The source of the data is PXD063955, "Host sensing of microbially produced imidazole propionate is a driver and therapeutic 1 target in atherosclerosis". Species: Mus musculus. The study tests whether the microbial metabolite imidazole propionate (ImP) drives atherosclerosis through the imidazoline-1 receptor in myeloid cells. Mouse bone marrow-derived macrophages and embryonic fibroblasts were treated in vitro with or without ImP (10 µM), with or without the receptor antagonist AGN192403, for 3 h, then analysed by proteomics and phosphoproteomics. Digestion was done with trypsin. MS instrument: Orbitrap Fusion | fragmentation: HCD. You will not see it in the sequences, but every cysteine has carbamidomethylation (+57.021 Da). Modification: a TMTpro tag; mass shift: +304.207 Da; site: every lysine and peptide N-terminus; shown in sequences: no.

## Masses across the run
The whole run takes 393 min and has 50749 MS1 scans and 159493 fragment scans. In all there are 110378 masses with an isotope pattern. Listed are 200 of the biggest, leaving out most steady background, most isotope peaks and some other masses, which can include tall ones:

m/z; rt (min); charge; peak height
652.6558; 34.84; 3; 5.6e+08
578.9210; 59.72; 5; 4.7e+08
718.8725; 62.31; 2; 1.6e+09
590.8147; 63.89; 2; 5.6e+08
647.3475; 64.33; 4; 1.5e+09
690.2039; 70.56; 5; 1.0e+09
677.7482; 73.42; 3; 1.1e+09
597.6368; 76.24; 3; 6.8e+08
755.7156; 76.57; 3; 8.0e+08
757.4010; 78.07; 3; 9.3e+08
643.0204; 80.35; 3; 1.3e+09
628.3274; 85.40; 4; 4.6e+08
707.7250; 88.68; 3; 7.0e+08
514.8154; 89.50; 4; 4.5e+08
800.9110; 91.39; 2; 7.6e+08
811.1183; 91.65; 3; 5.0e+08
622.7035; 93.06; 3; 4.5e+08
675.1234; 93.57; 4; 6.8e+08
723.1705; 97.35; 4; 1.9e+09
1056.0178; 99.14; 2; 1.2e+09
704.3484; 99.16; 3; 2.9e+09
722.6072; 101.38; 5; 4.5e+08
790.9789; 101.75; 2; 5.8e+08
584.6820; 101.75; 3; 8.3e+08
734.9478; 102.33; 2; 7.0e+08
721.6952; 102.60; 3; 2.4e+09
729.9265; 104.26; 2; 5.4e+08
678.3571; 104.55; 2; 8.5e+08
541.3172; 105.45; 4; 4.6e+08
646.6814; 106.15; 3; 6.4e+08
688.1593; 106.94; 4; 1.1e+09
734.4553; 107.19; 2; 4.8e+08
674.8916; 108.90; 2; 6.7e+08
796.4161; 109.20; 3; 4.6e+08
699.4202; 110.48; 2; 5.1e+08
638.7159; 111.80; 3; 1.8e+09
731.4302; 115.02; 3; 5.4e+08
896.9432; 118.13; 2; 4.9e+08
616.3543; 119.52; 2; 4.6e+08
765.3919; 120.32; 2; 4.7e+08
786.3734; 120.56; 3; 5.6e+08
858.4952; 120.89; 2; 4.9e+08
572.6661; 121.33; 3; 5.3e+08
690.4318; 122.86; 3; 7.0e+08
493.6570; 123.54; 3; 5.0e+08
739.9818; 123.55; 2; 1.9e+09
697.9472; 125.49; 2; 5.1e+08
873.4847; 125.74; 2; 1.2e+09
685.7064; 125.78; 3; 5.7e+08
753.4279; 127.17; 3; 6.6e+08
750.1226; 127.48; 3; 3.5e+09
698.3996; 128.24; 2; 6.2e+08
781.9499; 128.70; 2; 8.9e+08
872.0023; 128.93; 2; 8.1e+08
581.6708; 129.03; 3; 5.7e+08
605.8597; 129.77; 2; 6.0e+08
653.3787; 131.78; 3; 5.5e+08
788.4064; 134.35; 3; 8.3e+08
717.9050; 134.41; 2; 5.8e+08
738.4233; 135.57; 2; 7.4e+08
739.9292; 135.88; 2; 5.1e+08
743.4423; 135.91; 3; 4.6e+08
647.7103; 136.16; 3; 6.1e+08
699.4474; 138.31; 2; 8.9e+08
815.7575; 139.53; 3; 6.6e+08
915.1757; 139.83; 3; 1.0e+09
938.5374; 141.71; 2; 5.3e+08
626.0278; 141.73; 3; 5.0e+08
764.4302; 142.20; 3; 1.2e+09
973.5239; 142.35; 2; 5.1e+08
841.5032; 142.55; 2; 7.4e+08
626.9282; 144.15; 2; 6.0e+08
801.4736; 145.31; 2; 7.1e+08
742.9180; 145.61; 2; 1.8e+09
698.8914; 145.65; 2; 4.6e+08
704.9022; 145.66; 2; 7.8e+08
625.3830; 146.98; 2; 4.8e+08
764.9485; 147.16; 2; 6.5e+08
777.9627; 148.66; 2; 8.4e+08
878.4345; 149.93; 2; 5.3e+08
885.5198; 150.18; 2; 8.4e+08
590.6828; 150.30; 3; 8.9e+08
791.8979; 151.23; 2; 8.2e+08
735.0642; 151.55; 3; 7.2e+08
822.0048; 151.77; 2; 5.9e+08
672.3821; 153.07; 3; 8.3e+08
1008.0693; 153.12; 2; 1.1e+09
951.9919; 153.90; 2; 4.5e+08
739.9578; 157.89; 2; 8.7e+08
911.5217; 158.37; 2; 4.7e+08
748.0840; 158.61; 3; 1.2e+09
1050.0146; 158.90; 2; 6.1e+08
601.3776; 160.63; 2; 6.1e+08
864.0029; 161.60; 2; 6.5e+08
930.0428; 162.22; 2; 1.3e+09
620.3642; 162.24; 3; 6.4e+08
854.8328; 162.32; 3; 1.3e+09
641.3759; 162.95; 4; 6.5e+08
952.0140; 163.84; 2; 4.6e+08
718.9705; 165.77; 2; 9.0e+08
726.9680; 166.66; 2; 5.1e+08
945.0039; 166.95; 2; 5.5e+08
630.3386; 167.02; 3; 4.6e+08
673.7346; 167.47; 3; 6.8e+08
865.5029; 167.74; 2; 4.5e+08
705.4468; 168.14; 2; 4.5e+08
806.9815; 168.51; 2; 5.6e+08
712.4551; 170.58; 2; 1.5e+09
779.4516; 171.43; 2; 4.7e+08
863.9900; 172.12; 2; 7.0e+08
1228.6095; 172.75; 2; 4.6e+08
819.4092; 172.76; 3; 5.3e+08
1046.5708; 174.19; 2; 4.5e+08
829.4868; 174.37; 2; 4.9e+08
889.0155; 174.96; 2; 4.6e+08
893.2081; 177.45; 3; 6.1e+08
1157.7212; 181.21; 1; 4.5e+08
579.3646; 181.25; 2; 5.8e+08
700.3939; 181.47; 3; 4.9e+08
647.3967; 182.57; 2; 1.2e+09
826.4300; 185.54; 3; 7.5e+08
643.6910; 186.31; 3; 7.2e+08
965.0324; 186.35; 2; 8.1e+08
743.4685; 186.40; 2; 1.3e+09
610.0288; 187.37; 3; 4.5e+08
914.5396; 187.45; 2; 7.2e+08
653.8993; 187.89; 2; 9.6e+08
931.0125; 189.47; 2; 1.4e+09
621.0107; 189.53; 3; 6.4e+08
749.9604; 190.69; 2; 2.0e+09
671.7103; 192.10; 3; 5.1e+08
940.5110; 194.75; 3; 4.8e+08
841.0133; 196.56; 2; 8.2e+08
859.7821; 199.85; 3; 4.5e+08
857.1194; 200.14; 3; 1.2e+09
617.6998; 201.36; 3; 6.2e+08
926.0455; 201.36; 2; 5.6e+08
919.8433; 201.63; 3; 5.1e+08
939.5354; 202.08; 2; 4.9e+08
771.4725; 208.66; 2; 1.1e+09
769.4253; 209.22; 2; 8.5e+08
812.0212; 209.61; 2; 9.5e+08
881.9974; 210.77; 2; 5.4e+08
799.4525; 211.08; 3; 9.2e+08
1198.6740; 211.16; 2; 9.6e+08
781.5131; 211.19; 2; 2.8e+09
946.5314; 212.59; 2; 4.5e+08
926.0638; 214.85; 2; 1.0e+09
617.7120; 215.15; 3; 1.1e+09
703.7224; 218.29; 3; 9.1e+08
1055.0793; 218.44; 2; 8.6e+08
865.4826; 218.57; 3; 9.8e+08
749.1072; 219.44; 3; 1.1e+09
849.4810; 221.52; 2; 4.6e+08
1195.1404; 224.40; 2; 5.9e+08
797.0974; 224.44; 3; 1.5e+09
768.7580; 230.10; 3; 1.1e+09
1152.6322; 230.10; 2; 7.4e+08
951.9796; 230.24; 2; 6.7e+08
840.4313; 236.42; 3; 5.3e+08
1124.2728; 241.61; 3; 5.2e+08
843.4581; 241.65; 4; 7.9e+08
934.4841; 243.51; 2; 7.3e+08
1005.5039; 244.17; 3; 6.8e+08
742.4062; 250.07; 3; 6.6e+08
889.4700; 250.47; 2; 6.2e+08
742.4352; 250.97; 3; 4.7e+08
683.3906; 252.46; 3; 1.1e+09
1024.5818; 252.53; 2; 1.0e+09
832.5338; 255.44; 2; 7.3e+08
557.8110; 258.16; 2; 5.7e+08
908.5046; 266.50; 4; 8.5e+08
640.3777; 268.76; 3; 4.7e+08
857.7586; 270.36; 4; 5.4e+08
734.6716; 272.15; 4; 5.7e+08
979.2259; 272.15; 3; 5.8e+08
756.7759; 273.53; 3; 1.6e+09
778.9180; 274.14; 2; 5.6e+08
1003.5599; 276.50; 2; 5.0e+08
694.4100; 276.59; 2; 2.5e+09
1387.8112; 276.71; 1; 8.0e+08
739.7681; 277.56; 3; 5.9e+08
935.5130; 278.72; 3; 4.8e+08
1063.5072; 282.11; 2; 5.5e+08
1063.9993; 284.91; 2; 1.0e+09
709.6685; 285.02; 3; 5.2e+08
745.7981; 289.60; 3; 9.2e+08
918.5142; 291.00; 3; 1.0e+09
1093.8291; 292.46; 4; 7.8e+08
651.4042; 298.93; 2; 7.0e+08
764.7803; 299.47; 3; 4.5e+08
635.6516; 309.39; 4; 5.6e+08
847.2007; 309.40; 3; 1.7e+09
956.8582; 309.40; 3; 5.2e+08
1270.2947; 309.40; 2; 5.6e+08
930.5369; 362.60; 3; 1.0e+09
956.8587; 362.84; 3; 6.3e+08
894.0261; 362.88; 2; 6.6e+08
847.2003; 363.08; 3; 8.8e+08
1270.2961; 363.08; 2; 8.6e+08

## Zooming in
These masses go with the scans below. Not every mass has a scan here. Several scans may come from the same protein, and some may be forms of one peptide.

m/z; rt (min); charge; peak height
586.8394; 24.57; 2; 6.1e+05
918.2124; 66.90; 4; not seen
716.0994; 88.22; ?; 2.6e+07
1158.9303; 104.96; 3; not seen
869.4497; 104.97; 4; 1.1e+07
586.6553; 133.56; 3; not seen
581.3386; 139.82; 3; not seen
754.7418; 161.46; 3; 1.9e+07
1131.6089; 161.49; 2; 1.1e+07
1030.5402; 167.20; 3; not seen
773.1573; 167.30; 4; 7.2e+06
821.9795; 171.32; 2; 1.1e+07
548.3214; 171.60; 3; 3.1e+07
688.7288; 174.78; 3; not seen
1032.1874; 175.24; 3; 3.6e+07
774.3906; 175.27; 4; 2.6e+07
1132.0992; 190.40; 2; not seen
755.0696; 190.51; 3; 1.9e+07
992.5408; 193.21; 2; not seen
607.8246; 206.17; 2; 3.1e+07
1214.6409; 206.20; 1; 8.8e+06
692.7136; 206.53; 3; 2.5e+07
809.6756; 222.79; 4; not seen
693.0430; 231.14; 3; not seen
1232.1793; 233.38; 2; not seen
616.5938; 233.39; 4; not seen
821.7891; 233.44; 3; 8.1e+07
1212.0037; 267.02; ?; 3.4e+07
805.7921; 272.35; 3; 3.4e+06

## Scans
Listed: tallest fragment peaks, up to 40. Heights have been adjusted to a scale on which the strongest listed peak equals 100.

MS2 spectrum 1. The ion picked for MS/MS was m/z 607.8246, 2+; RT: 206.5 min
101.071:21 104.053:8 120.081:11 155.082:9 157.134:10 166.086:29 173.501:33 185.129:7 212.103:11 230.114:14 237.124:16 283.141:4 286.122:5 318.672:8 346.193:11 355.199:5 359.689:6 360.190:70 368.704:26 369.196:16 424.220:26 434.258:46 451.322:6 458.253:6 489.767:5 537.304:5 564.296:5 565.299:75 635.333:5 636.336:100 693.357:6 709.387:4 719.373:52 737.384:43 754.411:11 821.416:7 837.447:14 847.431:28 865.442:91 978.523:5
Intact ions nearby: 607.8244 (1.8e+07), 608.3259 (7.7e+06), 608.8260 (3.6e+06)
Hits:
* EMATQLAF	99%
Protein: Collagen alpha-2(I) chain (Col1a2, Q01149)
Annotation: 636.34 [b3] | 865.44 [b5] | 565.30 [b2] | 719.37 [b4-H2O] | 434.26 [b1] | 737.38 [b4] | 166.09 [y1] | 847.43 [b5-H2O] | 101.07 [imm Q] | 237.12 [y2] | 837.45 [a5] | 230.11 [int(TQ)] | 120.08 [imm F] | 212.10 [int(TQ-H2O)] | 157.13 [int(LA-CO)] | 104.05 [imm M] | 185.13 [int(LA)] | 537.30 [a2] | 978.52 [b6] | 709.39 [a4]

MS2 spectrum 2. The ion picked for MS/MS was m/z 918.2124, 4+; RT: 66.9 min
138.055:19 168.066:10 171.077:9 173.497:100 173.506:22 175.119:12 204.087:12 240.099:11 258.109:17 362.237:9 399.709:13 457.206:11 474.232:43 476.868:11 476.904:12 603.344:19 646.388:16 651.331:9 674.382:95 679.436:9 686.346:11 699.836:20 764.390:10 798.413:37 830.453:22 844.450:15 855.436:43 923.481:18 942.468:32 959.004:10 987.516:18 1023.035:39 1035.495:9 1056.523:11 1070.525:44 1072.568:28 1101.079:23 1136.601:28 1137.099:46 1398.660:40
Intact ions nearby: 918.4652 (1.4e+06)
Hits:
* GPSGAP[Oxidation]GPDGNKGEAGAVGAP[Oxidation]GSAGASGPGGLP[Oxidation]GER	75%
Protein: Collagen alpha-2(I) chain (Col1a2, Q01149), if the peptide is right
Annotation: 674.38 [b5] | 1137.10 [b20++ iso1] | 1070.53 [y12] | 474.23 [y4] | 855.44 [y9] | 1398.66 [y16] | 1023.04 [b17++] | 798.41 [y8] | 942.47 [y10] | 1072.57 [b18++] | 1136.60 [b20++] | 1101.08 [b19++] | 830.45 [b12++] | 699.84 [y16++] | 603.34 [b4] | 923.48 [b14++] | 987.52 [b16++] | 258.11 [int(GEA)] | 646.39 [a5] | 844.45 [b7] | 399.71 [y8++] | 175.12 [y1] | 1056.52 [b9] | 457.21 [y4-NH3] | 240.10 [int(GEA-H2O)] | 959.00 [b15++] | 362.24 [b1] | 171.08 [int(P[Oxidation]G)]

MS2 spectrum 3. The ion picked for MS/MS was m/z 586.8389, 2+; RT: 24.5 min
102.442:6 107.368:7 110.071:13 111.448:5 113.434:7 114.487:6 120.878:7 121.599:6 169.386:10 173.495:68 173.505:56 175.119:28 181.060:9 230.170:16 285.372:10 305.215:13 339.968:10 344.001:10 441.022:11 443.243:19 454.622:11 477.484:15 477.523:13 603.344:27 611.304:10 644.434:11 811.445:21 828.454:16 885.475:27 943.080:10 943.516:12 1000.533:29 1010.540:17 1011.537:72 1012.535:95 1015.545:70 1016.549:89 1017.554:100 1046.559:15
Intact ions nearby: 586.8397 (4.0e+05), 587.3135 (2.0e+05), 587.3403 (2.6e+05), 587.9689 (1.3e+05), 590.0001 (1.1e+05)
Hits:
* GPSGPQGIR	85%
Protein: Collagen alpha-2(I) chain (Col1a2, Q01149)
Annotation: 175.12 [y1] | 603.34 [b4] | 885.48 [b7] | 811.45 [y8] | 828.45 [b6] | 305.22 [cleaved tag]

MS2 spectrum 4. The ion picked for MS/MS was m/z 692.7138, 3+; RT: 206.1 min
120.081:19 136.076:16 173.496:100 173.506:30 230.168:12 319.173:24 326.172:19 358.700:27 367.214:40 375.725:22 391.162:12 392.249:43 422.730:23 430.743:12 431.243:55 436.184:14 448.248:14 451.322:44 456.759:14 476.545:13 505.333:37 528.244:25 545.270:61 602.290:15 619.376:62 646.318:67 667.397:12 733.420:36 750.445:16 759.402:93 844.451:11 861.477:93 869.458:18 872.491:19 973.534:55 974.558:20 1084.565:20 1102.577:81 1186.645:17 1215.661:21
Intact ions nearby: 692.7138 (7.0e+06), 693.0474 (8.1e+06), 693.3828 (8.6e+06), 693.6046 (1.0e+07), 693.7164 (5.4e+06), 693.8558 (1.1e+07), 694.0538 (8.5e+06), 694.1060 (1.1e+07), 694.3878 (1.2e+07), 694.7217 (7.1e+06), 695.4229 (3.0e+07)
Hits:
* SLNNQIETLLTPEGSR	99%
Protein: Collagen alpha-2(I) chain (Col1a2, Q01149)
Annotation: 759.40 [y7] | 861.48 [b5] | 1102.58 [y10] | 646.32 [y6] | 619.38 [b3] | 545.27 [y5] | 973.53 [y9] | 392.25 [b1] | 505.33 [b2] | 733.42 [b4] | 528.24 [y5-NH3] | 319.17 [y3] | 1215.66 [y11] | 974.56 [b6] | 1084.57 [y10-H2O] | 872.49 [y8] | 1186.65 [b8-H2O] | 844.45 [b5-NH3]

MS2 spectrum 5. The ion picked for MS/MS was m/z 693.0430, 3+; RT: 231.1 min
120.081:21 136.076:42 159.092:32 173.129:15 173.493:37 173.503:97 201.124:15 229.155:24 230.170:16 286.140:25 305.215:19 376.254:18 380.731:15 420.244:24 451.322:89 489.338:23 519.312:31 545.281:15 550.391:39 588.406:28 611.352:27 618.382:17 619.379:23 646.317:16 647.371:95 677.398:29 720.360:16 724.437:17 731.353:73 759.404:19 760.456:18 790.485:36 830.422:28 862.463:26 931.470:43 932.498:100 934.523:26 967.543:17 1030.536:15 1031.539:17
Hits:
* SLNN[Deamidated]QIETLLTPEGSR	30%
* SLNNQ[Deamidated]IETLLTPEGSR	15%
Positional isomers that this scan does not fully resolve.
Protein: Collagen alpha-2(I) chain (Col1a2, Q01149), if the peptide is right
Annotation for the leading candidate: 862.46 [b5] | 619.38 [b3] | 305.22 [cleaved tag] | 759.40 [y7] | 646.32 [y6]

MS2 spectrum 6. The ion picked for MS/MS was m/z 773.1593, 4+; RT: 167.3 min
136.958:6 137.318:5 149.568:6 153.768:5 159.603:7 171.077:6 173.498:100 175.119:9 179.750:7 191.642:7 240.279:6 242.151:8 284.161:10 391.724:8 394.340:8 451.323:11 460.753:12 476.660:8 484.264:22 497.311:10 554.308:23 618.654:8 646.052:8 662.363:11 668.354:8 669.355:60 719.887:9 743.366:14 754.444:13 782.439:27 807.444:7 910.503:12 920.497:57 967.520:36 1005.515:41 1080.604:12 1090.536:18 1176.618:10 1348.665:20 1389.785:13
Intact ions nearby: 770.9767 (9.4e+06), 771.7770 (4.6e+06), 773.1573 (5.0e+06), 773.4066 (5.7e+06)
Hits:
* GYSGLQGLP[Oxidation]GLAGLHGDQGAP[Oxidation]GPVGPAGPR	35%
Protein: Collagen alpha-2(I) chain (Col1a2, Q01149), if the peptide is right
Annotation: 669.36 [b4] | 920.50 [y10] | 1005.52 [y22++] | 967.52 [b7] | 782.44 [b5] | 554.31 [y6] | 1348.67 [y15] | 743.37 [y16++] | 754.44 [a5] | 1080.60 [b8] | 460.75 [y10++] | 910.50 [b6] | 284.16 [int(GLP[Oxidation])] | 1176.62 [y13] | 497.31 [a2] | 175.12 [y1] | 242.15 [int(LQ)] | 807.44 [y9] | 171.08 [int(P[Oxidation]G)]

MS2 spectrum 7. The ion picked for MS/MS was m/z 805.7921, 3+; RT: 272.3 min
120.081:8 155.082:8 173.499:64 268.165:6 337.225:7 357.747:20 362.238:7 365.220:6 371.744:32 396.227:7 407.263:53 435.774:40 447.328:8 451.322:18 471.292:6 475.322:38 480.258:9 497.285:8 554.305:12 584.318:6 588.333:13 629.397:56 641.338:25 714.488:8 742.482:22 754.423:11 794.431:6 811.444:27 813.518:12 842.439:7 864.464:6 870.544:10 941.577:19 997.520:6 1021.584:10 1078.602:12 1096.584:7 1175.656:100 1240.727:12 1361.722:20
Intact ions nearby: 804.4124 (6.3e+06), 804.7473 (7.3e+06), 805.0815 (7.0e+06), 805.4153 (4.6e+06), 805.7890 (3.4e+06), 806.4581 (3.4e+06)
Hits:
* GLPGIAGALGEPGPLGISGPPGAR	99%
Protein: Collagen alpha-2(I) chain (Col1a2, Q01149)
Annotation: 1175.66 [y13] | 629.40 [b4] | 475.32 [b2] | 811.44 [y9] | 641.34 [y7] | 742.48 [b5] | 1361.72 [y15] | 941.58 [b8] | 588.33 [y13++] | 554.31 [y6] | 813.52 [b6] | 1078.60 [y12] | 1240.73 [b11] | 754.42 [y8] | 1021.58 [y11] | 870.54 [b7] | 480.26 [y5-NH3] | 155.08 [int(PG)] | 497.29 [y5] | 447.33 [a2] | 714.49 [a5] | 396.23 [int(PGIAG)] | 362.24 [b1] | 268.17 [int(LPG)] | 365.22 [int(PGPL)]

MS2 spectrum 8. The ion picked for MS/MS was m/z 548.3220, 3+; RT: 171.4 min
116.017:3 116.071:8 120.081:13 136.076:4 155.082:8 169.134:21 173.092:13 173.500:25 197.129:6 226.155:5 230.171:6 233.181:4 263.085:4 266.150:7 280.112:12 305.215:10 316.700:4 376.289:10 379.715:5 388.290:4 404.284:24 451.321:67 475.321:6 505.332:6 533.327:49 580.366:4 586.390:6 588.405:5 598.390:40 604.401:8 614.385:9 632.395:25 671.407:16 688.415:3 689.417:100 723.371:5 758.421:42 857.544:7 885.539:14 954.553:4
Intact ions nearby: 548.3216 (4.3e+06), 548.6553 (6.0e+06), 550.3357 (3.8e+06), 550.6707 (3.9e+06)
Hits:
* VEVGPVCFK	99%
Protein: Collagen alpha-2(I) chain (Col1a2, Q01149)
Annotation: 689.42 [b4] | 451.32 [y1] | 533.33 [b2] | 758.42 [y3] | 598.39 [y2] | 632.40 [b3] | 404.28 [b1] | 169.13 [int(PV-CO)] | 671.41 [b4-H2O] | 885.54 [b6] | 120.08 [imm F] | 305.22 [cleaved tag] | 376.29 [a1] | 614.39 [b3-H2O] | 604.40 [a3] | 155.08 [int(GP)] | 857.54 [a6] | 505.33 [a2] | 197.13 [int(PV)] | 379.72 [y3++]

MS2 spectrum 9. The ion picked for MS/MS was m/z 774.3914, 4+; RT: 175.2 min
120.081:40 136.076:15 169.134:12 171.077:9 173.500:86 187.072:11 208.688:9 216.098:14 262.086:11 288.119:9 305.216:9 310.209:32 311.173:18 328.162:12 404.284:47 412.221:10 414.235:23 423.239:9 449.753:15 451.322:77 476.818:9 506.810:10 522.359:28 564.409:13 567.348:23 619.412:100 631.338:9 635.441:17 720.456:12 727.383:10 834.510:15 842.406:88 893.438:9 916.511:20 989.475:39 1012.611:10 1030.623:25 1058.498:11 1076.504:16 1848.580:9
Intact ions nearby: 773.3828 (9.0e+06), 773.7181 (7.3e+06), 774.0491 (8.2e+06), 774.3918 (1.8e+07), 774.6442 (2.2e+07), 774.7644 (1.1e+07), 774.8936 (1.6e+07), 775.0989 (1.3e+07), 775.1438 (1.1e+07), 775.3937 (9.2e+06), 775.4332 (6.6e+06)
Hits:
* VYCDFSTGETCIQAQPVNTPAK	99%
Protein: Collagen alpha-2(I) chain (Col1a2, Q01149)
Annotation: 619.41 [y3] | 842.41 [b4] | 451.32 [y1] | 404.28 [b1] | 120.08 [imm F] | 989.48 [b5] | 310.21 [y3++] | 522.36 [y2] | 1030.62 [y7] | 567.35 [b2] | 311.17 [int(PVN)] | 1076.50 [b6] | 136.08 [imm Y] | 834.51 [y5] | 216.10 [int(NT)] | 720.46 [y4] | 328.16 [int(QAQ)] | 187.07 [int(GE)] | 262.09 [int(TC)] | 1058.50 [b6-H2O] | 1012.61 [y7-H2O] | 727.38 [b3] | 506.81 [y7-H2O++] | 412.22 [int(PVNT)] | 305.22 [cleaved tag] | 288.12 [int(TGE)]

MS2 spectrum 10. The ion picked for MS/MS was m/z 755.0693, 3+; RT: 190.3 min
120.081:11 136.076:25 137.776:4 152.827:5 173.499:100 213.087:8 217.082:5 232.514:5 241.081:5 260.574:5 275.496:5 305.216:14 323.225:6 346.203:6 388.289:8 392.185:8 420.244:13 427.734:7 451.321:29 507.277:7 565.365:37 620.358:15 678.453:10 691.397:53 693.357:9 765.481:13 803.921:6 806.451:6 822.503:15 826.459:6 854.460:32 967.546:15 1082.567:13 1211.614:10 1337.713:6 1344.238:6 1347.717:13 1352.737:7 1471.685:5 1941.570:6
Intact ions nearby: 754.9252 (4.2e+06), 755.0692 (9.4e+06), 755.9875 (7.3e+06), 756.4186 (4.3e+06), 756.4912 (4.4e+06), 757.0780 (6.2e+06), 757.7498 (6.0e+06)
Hits:
* N[Deamidated]SIAYLDEETGSLNK	99%
Protein: Collagen alpha-2(I) chain (Col1a2, Q01149)
Annotation: 691.40 [b4] | 565.37 [y2] | 854.46 [b5] | 451.32 [y1] | 136.08 [imm Y] | 967.55 [b6] | 822.50 [y5] | 620.36 [b3] | 305.22 [cleaved tag] | 420.24 [b1] | 1082.57 [b7] | 765.48 [y4] | 1211.61 [b8] | 678.45 [y3] | 392.19 [int(YLD)] | 507.28 [b2]

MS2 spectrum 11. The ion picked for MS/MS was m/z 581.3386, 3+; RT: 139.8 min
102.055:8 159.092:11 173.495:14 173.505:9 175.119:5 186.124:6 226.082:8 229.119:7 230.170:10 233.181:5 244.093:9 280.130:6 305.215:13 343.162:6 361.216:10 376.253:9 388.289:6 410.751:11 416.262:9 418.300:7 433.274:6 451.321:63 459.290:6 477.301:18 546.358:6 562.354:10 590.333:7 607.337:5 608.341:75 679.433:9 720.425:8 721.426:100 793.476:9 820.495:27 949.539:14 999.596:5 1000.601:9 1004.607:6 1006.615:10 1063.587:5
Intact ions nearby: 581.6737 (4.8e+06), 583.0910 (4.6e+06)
Hits:
* ATMLVENVEK	99%
Protein: Long-chain-fatty-acid--CoA ligase 5 (Acsl5, Q8JZR0)
Annotation: 721.43 [b4] | 608.34 [b3] | 451.32 [y1] | 820.50 [b5] | 477.30 [b2] | 949.54 [b6] | 305.22 [cleaved tag] | 562.35 [y2-H2O] | 793.48 [y4] | 244.09 [int(EN)] | 679.43 [y3] | 376.25 [b1] | 102.06 [imm E] | 226.08 [int(EN-H2O)] | 590.33 [b3-H2O] | 229.12 [int(VE)] | 459.29 [b2-H2O] | 343.16 [int(VEN)] | 1063.59 [b7]

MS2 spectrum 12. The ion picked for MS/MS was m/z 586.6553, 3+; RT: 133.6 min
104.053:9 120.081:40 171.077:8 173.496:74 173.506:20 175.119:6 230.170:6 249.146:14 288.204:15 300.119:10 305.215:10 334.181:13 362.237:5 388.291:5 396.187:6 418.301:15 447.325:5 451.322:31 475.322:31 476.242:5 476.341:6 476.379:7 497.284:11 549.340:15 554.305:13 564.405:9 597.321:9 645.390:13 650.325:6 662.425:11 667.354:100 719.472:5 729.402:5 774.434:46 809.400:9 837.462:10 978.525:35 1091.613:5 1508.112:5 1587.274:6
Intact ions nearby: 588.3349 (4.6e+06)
Hits:
* GLP[Oxidation]GEFGLP[Oxidation]GPAGPR	75%
Protein: Collagen alpha-2(I) chain (Col1a2, Q01149), if the peptide is right
Annotation: 667.35 [y7] | 774.43 [b5] | 120.08 [imm F] | 978.53 [b7] | 475.32 [b2] | 249.15 [y5++] | 554.31 [y6] | 645.39 [b4] | 334.18 [y7++] | 497.28 [y5] | 837.46 [y9] | 305.22 [cleaved tag] | 300.12 [int(P[Oxidation]GE)] | 171.08 [int(P[Oxidation]G)] | 396.19 [int(P[Oxidation]GPAG)] | 650.33 [y7-NH3] | 175.12 [y1] | 362.24 [b1] | 1091.61 [b8] | 447.33 [a2]

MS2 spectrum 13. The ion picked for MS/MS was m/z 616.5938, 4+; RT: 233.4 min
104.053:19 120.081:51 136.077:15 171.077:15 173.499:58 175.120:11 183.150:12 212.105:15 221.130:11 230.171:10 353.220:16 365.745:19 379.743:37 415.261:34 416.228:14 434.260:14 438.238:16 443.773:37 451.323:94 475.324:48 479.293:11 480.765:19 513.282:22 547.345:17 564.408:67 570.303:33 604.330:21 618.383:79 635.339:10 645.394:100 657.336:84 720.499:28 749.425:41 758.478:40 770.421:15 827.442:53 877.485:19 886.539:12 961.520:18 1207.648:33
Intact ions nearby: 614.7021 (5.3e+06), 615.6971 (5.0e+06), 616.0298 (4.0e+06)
Hits:
* GLP[Oxidation]GIAGALGEP[Oxidation]GPLGISGPP[Oxidation]GAR	70%
Protein: Collagen alpha-2(I) chain (Col1a2, Q01149), if the peptide is right
Annotation: 645.39 [b4] | 657.34 [y7] | 827.44 [y9] | 475.32 [b2] | 758.48 [b5] | 570.30 [y6] | 1207.65 [y13] | 513.28 [y5] | 604.33 [y13++] | 438.24 [int(P[Oxidation]GPLG)] | 770.42 [y8] | 416.23 [y4] | 886.54 [b7] | 175.12 [y1]

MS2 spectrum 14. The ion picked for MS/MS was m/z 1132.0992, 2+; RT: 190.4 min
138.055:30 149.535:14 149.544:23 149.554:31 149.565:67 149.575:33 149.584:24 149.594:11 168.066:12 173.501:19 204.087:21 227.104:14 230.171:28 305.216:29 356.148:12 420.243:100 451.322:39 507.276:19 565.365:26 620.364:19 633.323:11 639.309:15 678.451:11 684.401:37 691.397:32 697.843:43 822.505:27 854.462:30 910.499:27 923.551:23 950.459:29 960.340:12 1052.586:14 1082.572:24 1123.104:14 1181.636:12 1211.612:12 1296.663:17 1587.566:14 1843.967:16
The same neutral mass as scan 10, in a different charge state and at about the same time. Recurring here: that scan's b4, b5, b7, b8, y1, y2, y3 and y5.
Hits:
* N[Deamidated]SIAYLDEETGSLNK	99%
Protein: Collagen alpha-2(I) chain (Col1a2, Q01149)
Annotation: 420.24 [b1] | 451.32 [y1] | 691.40 [b4] | 854.46 [b5] | 305.22 [cleaved tag] | 822.51 [y5] | 565.37 [y2] | 1082.57 [b7] | 923.55 [y6] | 507.28 [b2] | 620.36 [b3] | 1296.66 [y9] | 1843.97 [y14] | 1123.10 [prec-H2O++] | 1052.59 [y7] | 1211.61 [b8] | 1181.64 [y8] | 678.45 [y3]

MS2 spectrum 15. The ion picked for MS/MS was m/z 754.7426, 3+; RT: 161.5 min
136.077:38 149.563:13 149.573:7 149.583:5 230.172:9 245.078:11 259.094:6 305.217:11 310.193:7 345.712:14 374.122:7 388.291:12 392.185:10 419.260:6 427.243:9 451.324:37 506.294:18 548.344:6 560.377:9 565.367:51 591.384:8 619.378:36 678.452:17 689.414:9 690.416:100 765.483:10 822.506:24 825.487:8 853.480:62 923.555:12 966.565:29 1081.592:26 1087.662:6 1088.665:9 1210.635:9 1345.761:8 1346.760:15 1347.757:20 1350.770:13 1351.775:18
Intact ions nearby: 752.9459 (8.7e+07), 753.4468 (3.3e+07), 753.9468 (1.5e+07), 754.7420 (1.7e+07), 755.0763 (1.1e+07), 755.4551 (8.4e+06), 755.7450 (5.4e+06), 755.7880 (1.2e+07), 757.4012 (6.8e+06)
Compared with scan 14, the neutral mass is about 0.98 Da lighter. Recurring here: scan 14's y1, y2, y3, y5 and y6. Shifted by that mass: scan 14's b1 to 419.26, b2 to 506.29, b3 to 619.38, b4 to 690.42, b5 to 853.48.
Hits:
* NSIAYLDEETGSLNK	99%
Protein: Collagen alpha-2(I) chain (Col1a2, Q01149)
Annotation: 690.42 [b4] | 853.48 [b5] | 565.37 [y2] | 136.08 [imm Y] | 451.32 [y1] | 619.38 [b3] | 966.57 [b6] | 1081.59 [b7] | 822.51 [y5] | 506.29 [b2] | 678.45 [y3] | 923.56 [y6] | 245.08 [int(DE)] | 305.22 [cleaved tag] | 765.48 [y4] | 392.19 [int(YLD)] | 1210.64 [b8] | 591.38 [a3] | 825.49 [a5] | 374.12 [int(DEE)] | 548.34 [y2-NH3] | 419.26 [b1] | 259.09 [int(EE)]

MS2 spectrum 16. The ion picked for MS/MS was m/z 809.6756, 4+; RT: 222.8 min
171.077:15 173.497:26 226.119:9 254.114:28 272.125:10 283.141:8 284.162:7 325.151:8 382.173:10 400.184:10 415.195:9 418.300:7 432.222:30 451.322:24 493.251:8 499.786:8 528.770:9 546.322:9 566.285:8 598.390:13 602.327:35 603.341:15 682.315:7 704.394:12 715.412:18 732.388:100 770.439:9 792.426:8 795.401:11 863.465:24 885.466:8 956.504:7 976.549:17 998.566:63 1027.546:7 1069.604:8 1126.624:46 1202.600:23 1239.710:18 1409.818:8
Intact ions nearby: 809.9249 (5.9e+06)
Hits:
* GPSGEP[Oxidation]GTAGAP[Oxidation]GTAGPQGLLGAP[Oxidation]GILGLP[Oxidation]GSR	35%
Protein: Collagen alpha-2(I) chain (Col1a2, Q01149), if the peptide is right
Annotation: 732.39 [b5] | 998.57 [y10] | 1126.62 [y12] | 602.33 [y6] | 432.22 [y4] | 254.11 [int(P[Oxidation]GT-H2O)] | 1202.60 [b11] | 1239.71 [y13] | 715.41 [y7] | 171.08 [int(P[Oxidation]G)] | 603.34 [b4] | 704.39 [a5] | 272.13 [int(P[Oxidation]GT)] | 400.18 [int(P[Oxidation]GTAG)] | 415.20 [y4-NH3] | 546.32 [b3] | 226.12 [int(PQ)] | 1069.60 [y11] | 499.79 [y10++] | 1409.82 [y15] | 283.14 [int(GPQ)] | 284.16 [int(P[Oxidation]GI)]

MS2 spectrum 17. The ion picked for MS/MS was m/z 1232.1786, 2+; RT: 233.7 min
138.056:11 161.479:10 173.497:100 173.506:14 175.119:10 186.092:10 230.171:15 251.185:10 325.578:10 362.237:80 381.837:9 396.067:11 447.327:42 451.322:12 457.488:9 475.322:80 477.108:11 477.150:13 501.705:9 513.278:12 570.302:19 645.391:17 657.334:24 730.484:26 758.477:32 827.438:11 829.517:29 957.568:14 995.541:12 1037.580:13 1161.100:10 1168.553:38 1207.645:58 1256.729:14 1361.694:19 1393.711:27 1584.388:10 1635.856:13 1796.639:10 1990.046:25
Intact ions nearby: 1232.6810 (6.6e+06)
Hits:
* GLP[Oxidation]GIAGALGEP[Oxidation]GPLGISGPP[Oxidation]GAR	70%
Protein: Collagen alpha-2(I) chain (Col1a2, Q01149), if the peptide is right
Annotation: 362.24 [b1] | 475.32 [b2] | 1207.65 [y13] | 447.33 [a2] | 758.48 [b5] | 829.52 [b6] | 1393.71 [y15] | 730.48 [a5] | 657.33 [y7] | 570.30 [y6] | 645.39 [b4] | 957.57 [b8] | 1256.73 [b11] | 1037.58 [y11] | 513.28 [y5] | 827.44 [y9] | 175.12 [y1]

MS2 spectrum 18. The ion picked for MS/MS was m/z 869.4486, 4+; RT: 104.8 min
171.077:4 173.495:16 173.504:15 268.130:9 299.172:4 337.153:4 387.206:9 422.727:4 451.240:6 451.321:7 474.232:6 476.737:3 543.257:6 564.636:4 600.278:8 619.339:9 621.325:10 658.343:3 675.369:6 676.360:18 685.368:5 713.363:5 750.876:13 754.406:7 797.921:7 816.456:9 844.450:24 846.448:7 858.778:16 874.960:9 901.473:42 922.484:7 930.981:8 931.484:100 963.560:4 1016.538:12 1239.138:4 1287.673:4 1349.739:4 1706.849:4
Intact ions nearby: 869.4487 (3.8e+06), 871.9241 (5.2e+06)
Hits:
* GEQGPAGPP[Oxidation]GFQGLP[Oxidation]GPSGTTGEVGKP[Oxidation]GER	35%
Protein: Collagen alpha-2(I) chain (Col1a2, Q01149), if the peptide is right
Annotation: 931.48 [y16++] | 901.47 [b7] | 844.45 [b6] | 676.36 [b4] | 858.78 [y23+++] | 1016.54 [y18++] | 621.33 [y16+++] | 874.96 [y15++] | 619.34 [b3] | 268.13 [int(GPP[Oxidation])] | 816.46 [a6] | 600.28 [int(PP[Oxidation]GFQG)] | 754.41 [y12++] | 797.92 [y13++] | 846.45 [y14++] | 922.48 [y16-H2O++] | 543.26 [int(PP[Oxidation]GFQ)] | 474.23 [y4] | 675.37 [y10++] | 171.08 [int(P[Oxidation]G)] | 1239.14 [y22++] | 564.64 [y14+++] | 1349.74 [y10] | 1287.67 [y23++] | 963.56 [y6] | 299.17 [int(QGL)]

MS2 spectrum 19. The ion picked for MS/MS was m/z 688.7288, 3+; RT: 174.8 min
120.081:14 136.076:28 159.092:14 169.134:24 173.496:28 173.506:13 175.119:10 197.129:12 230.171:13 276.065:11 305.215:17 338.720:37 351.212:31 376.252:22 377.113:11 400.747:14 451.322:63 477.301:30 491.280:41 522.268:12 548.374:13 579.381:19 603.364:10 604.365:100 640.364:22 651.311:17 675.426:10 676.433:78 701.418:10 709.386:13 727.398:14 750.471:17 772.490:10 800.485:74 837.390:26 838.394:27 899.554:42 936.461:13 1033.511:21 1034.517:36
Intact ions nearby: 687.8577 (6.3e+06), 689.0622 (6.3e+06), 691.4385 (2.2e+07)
Hits:
* ADIPVVICDTPQK	99%
Protein: Long-chain-fatty-acid--CoA ligase 5 (Acsl5, Q8JZR0)
Annotation: 604.37 [b3] | 676.43 [y3] | 800.49 [b5] | 451.32 [y1] | 899.55 [b6] | 491.28 [b2] | 338.72 [y3++] | 169.13 [int(PV-CO)] | 376.25 [b1] | 579.38 [y2] | 305.22 [cleaved tag] | 197.13 [int(PV)] | 377.11 [int(CDT)] | 276.07 [int(CD)] | 701.42 [b4] | 772.49 [a5]

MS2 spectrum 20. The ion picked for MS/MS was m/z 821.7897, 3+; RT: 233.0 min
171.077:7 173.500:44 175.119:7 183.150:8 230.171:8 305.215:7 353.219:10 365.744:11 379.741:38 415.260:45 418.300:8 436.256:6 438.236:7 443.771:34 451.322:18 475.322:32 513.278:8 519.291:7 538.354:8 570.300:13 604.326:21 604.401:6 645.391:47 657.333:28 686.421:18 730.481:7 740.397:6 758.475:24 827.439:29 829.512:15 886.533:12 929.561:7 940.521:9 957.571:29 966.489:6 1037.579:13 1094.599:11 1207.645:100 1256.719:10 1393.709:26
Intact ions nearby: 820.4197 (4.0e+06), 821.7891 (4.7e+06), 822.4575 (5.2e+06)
Hits:
* GLP[Oxidation]GIAGALGEP[Oxidation]GPLGISGPP[Oxidation]GAR	70%
Protein: Collagen alpha-2(I) chain (Col1a2, Q01149), if the peptide is right
Annotation: 1207.65 [y13] | 645.39 [b4] | 475.32 [b2] | 827.44 [y9] | 957.57 [b8] | 657.33 [y7] | 1393.71 [y15] | 758.48 [b5] | 604.33 [y13++] | 829.51 [b6] | 1037.58 [y11] | 570.30 [y6] | 886.53 [b7] | 1094.60 [y12] | 1256.72 [b11] | 940.52 [y10] | 513.28 [y5] | 305.22 [cleaved tag] | 175.12 [y1] | 438.24 [int(P[Oxidation]GPLG)] | 519.29 [y11++] | 171.08 [int(P[Oxidation]G)] | 730.48 [a5]

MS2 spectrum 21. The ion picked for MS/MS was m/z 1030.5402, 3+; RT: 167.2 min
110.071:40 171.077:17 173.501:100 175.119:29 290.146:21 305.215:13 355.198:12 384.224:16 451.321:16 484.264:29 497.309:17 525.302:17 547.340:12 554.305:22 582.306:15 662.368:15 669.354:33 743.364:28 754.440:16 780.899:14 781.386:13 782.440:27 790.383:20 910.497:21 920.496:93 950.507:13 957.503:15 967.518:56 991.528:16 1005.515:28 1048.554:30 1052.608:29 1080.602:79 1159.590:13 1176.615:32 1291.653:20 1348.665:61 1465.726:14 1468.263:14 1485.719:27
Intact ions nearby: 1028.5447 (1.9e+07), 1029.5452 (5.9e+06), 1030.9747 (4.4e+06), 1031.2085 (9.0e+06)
Hits:
* GYSGLQGLP[Oxidation]GLAGLHGDQGAP[Oxidation]GPVGPAGPR	65%
Protein: Collagen alpha-2(I) chain (Col1a2, Q01149), if the peptide is right
Annotation: 920.50 [y10] | 1080.60 [b8] | 1348.67 [y15] | 967.52 [b7] | 110.07 [imm H] | 669.35 [b4] | 1176.62 [y13] | 1048.55 [y12] | 175.12 [y1] | 1052.61 [a8] | 743.36 [y16++] | 1005.52 [y22++] | 782.44 [b5] | 1485.72 [y16] | 554.31 [y6] | 910.50 [b6] | 525.30 [b2] | 171.08 [int(P[Oxidation]G)] | 497.31 [a2] | 991.53 [y11] | 754.44 [a5] | 957.50 [b17++] | 1159.59 [y13-NH3] | 305.22 [cleaved tag] | 355.20 [int(P[Oxidation]GLA)]

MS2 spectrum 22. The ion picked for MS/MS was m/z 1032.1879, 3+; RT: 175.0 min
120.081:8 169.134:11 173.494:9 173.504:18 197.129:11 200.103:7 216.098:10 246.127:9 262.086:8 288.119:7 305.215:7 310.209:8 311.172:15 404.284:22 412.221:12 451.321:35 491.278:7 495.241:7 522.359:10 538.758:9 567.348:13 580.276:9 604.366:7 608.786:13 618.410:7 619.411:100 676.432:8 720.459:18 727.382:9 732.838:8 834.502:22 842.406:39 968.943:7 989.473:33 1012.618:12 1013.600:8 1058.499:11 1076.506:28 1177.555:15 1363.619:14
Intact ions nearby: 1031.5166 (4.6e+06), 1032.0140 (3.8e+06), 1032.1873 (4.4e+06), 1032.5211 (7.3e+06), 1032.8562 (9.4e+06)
Same neutral mass as scan 9, at another charge and at about the same time. Recurring here: that scan's b5, b6, y1, y2, y3, y3++, y4 and y5.
Hits:
* VYCDFSTGETCIQAQPVNTPAK	99%
Protein: Collagen alpha-2(I) chain (Col1a2, Q01149)
Annotation: 619.41 [y3] | 842.41 [b4] | 451.32 [y1] | 989.47 [b5] | 1076.51 [b6] | 834.50 [y5] | 404.28 [b1] | 720.46 [y4] | 311.17 [int(PVN)] | 1177.56 [b7] | 1363.62 [b9] | 567.35 [b2] | 412.22 [int(PVNT)] | 1012.62 [y7-H2O] | 197.13 [int(PV)] | 1058.50 [b6-H2O] | 169.13 [int(PV-CO)] | 522.36 [y2] | 216.10 [int(NT)] | 727.38 [b3] | 120.08 [imm F] | 262.09 [int(TC)] | 310.21 [y3++] | 1013.60 [y7-NH3] | 200.10 [int(QA)] | 288.12 [int(TGE)] | 305.22 [cleaved tag]

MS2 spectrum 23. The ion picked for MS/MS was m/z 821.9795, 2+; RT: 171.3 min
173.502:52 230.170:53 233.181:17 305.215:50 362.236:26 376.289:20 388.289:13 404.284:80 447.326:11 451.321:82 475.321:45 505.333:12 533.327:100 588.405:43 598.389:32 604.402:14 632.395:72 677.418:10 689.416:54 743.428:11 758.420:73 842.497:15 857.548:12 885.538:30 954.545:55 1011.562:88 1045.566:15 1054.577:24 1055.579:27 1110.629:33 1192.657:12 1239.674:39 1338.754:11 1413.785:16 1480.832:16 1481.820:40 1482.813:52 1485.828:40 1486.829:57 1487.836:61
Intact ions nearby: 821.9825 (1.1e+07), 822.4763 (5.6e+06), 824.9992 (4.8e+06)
Same neutral mass as scan 8, in a different charge state and at about the same time. Shared peaks include that scan's b1, b2, b3, b4, b6, y1, y2 and y3.
Hits:
* VEVGPVCFK	99%
Protein: Collagen alpha-2(I) chain (Col1a2, Q01149)
Annotation: 533.33 [b2] | 1011.56 [y6] | 451.32 [y1] | 404.28 [b1] | 758.42 [y3] | 632.40 [b3] | 954.55 [y5] | 689.42 [b4] | 305.22 [cleaved tag] | 1239.67 [y8] | 1110.63 [y7] | 598.39 [y2] | 885.54 [b6] | 376.29 [a1] | 1045.57 [b7] | 604.40 [a3] | 857.55 [a6] | 505.33 [a2]

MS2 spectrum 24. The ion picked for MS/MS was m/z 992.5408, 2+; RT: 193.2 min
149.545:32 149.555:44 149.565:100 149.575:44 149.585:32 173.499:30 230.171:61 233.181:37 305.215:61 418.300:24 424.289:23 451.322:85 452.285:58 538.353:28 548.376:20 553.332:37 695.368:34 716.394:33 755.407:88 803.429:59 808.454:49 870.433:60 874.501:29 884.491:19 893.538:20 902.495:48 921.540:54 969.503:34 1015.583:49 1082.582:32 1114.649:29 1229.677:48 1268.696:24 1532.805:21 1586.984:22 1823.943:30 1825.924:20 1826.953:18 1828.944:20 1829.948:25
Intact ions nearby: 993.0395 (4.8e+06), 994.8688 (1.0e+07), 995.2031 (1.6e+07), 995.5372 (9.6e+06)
Hits:
* FTYSVLVDGCSK	99%
Protein: Collagen alpha-2(I) chain (Col1a2, Q01149)
Annotation: 755.41 [y4] | 451.32 [y1] | 305.22 [cleaved tag] | 870.43 [y5] | 803.43 [b4] | 452.29 [b1] | 1015.58 [b6] | 1229.68 [b8] | 902.50 [b5] | 553.33 [b2] | 969.50 [y6] | 716.39 [b3] | 1082.58 [y7] | 874.50 [a5] | 1114.65 [b7] | 538.35 [y2] | 1268.70 [y9] | 424.29 [a1] | 1532.81 [y11] | 884.49 [b5-H2O]

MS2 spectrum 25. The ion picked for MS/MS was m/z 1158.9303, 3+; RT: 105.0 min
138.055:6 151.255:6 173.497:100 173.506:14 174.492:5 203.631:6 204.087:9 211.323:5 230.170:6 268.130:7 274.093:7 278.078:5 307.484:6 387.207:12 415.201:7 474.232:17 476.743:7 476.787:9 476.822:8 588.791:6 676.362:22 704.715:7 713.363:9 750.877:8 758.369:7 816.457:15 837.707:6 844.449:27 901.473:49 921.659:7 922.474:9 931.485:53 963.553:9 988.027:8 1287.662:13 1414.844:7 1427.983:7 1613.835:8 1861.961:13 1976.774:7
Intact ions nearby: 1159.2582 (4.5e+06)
Hits:
* GEQGPAGPP[Oxidation]GFQGLP[Oxidation]GPSGTTGEVGKP[Oxidation]GER	35%
Protein: Collagen alpha-2(I) chain (Col1a2, Q01149), if the peptide is right
Annotation: 931.49 [y16++] | 901.47 [b7] | 844.45 [b6] | 676.36 [b4] | 474.23 [y4] | 816.46 [a6] | 1287.66 [y23++] | 1861.96 [y16] | 963.55 [y6] | 922.47 [y16-H2O++] | 988.03 [y17++] | 1613.84 [b14] | 268.13 [int(GPP[Oxidation])] | 415.20 [int(PP[Oxidation]GF)]

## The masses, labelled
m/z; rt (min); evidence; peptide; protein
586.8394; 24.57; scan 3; GPSGPQGIR; Col1a2
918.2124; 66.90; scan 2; GPSGAP[Oxidation]GPDGNKGEAGAVGAP[Oxidation]GSAGASGPGGLP[Oxidation]GER (uncertain); Col1a2, if the peptide is right
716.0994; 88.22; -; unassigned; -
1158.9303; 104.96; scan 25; GEQGPAGPP[Oxidation]GFQGLP[Oxidation]GPSGTTGEVGKP[Oxidation]GER (only a guess); Col1a2, if the peptide is right
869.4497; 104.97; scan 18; GEQGPAGPP[Oxidation]GFQGLP[Oxidation]GPSGTTGEVGKP[Oxidation]GER (only a guess); Col1a2, if the peptide is right
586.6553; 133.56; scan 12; GLP[Oxidation]GEFGLP[Oxidation]GPAGPR (uncertain); Col1a2, if the peptide is right
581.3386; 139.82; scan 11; ATMLVENVEK; Acsl5
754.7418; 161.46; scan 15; NSIAYLDEETGSLNK; Col1a2
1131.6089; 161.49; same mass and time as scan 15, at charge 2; NSIAYLDEETGSLNK; Col1a2
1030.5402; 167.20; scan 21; GYSGLQGLP[Oxidation]GLAGLHGDQGAP[Oxidation]GPVGPAGPR (uncertain); Col1a2, if the peptide is right
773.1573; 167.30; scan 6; GYSGLQGLP[Oxidation]GLAGLHGDQGAP[Oxidation]GPVGPAGPR (only a guess); Col1a2, if the peptide is right
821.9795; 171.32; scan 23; VEVGPVCFK; Col1a2
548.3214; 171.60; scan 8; VEVGPVCFK; Col1a2
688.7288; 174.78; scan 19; ADIPVVICDTPQK; Acsl5
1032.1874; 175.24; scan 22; VYCDFSTGETCIQAQPVNTPAK; Col1a2
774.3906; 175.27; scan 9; VYCDFSTGETCIQAQPVNTPAK; Col1a2
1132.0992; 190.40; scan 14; N[Deamidated]SIAYLDEETGSLNK; Col1a2
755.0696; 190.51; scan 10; N[Deamidated]SIAYLDEETGSLNK; Col1a2
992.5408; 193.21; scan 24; FTYSVLVDGCSK; Col1a2
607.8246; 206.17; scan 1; EMATQLAF; Col1a2
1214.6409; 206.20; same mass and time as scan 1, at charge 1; EMATQLAF; Col1a2
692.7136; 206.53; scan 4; SLNNQIETLLTPEGSR; Col1a2
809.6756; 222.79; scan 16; GPSGEP[Oxidation]GTAGAP[Oxidation]GTAGPQGLLGAP[Oxidation]GILGLP[Oxidation]GSR (only a guess); Col1a2, if the peptide is right
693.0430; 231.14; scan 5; SLNN[Deamidated]QIETLLTPEGSR (only a guess); Col1a2, if the peptide is right
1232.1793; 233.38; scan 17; GLP[Oxidation]GIAGALGEP[Oxidation]GPLGISGPP[Oxidation]GAR (uncertain); Col1a2, if the peptide is right
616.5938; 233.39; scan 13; GLP[Oxidation]GIAGALGEP[Oxidation]GPLGISGPP[Oxidation]GAR (uncertain); Col1a2, if the peptide is right
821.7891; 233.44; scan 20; GLP[Oxidation]GIAGALGEP[Oxidation]GPLGISGPP[Oxidation]GAR (uncertain); Col1a2, if the peptide is right
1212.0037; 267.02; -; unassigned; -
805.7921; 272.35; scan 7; GLPGIAGALGEPGPLGISGPPGAR; Col1a2

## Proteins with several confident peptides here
- Scans 1, 3, 4, 7, 8, 9, 10, 14, 15, 22, 23 and 24: 8 peptides of Collagen alpha-2(I) chain (Col1a2, Q01149). These scans cover residues 889-912, 1003-1011, 1147-1162, 1199-1220, 1255-1262, 1280-1294, 1314-1325 and 1364-1372 of its 1372 residues. Scans 2, 5, 6, 12, 13, 16, 17, 18, 20, 21 and 25 may belong here too.
- Scans 11 and 19: 2 peptides of Long-chain-fatty-acid--CoA ligase 5 (Acsl5, Q8JZR0). These scans cover residues 178-200 of its 683 residues.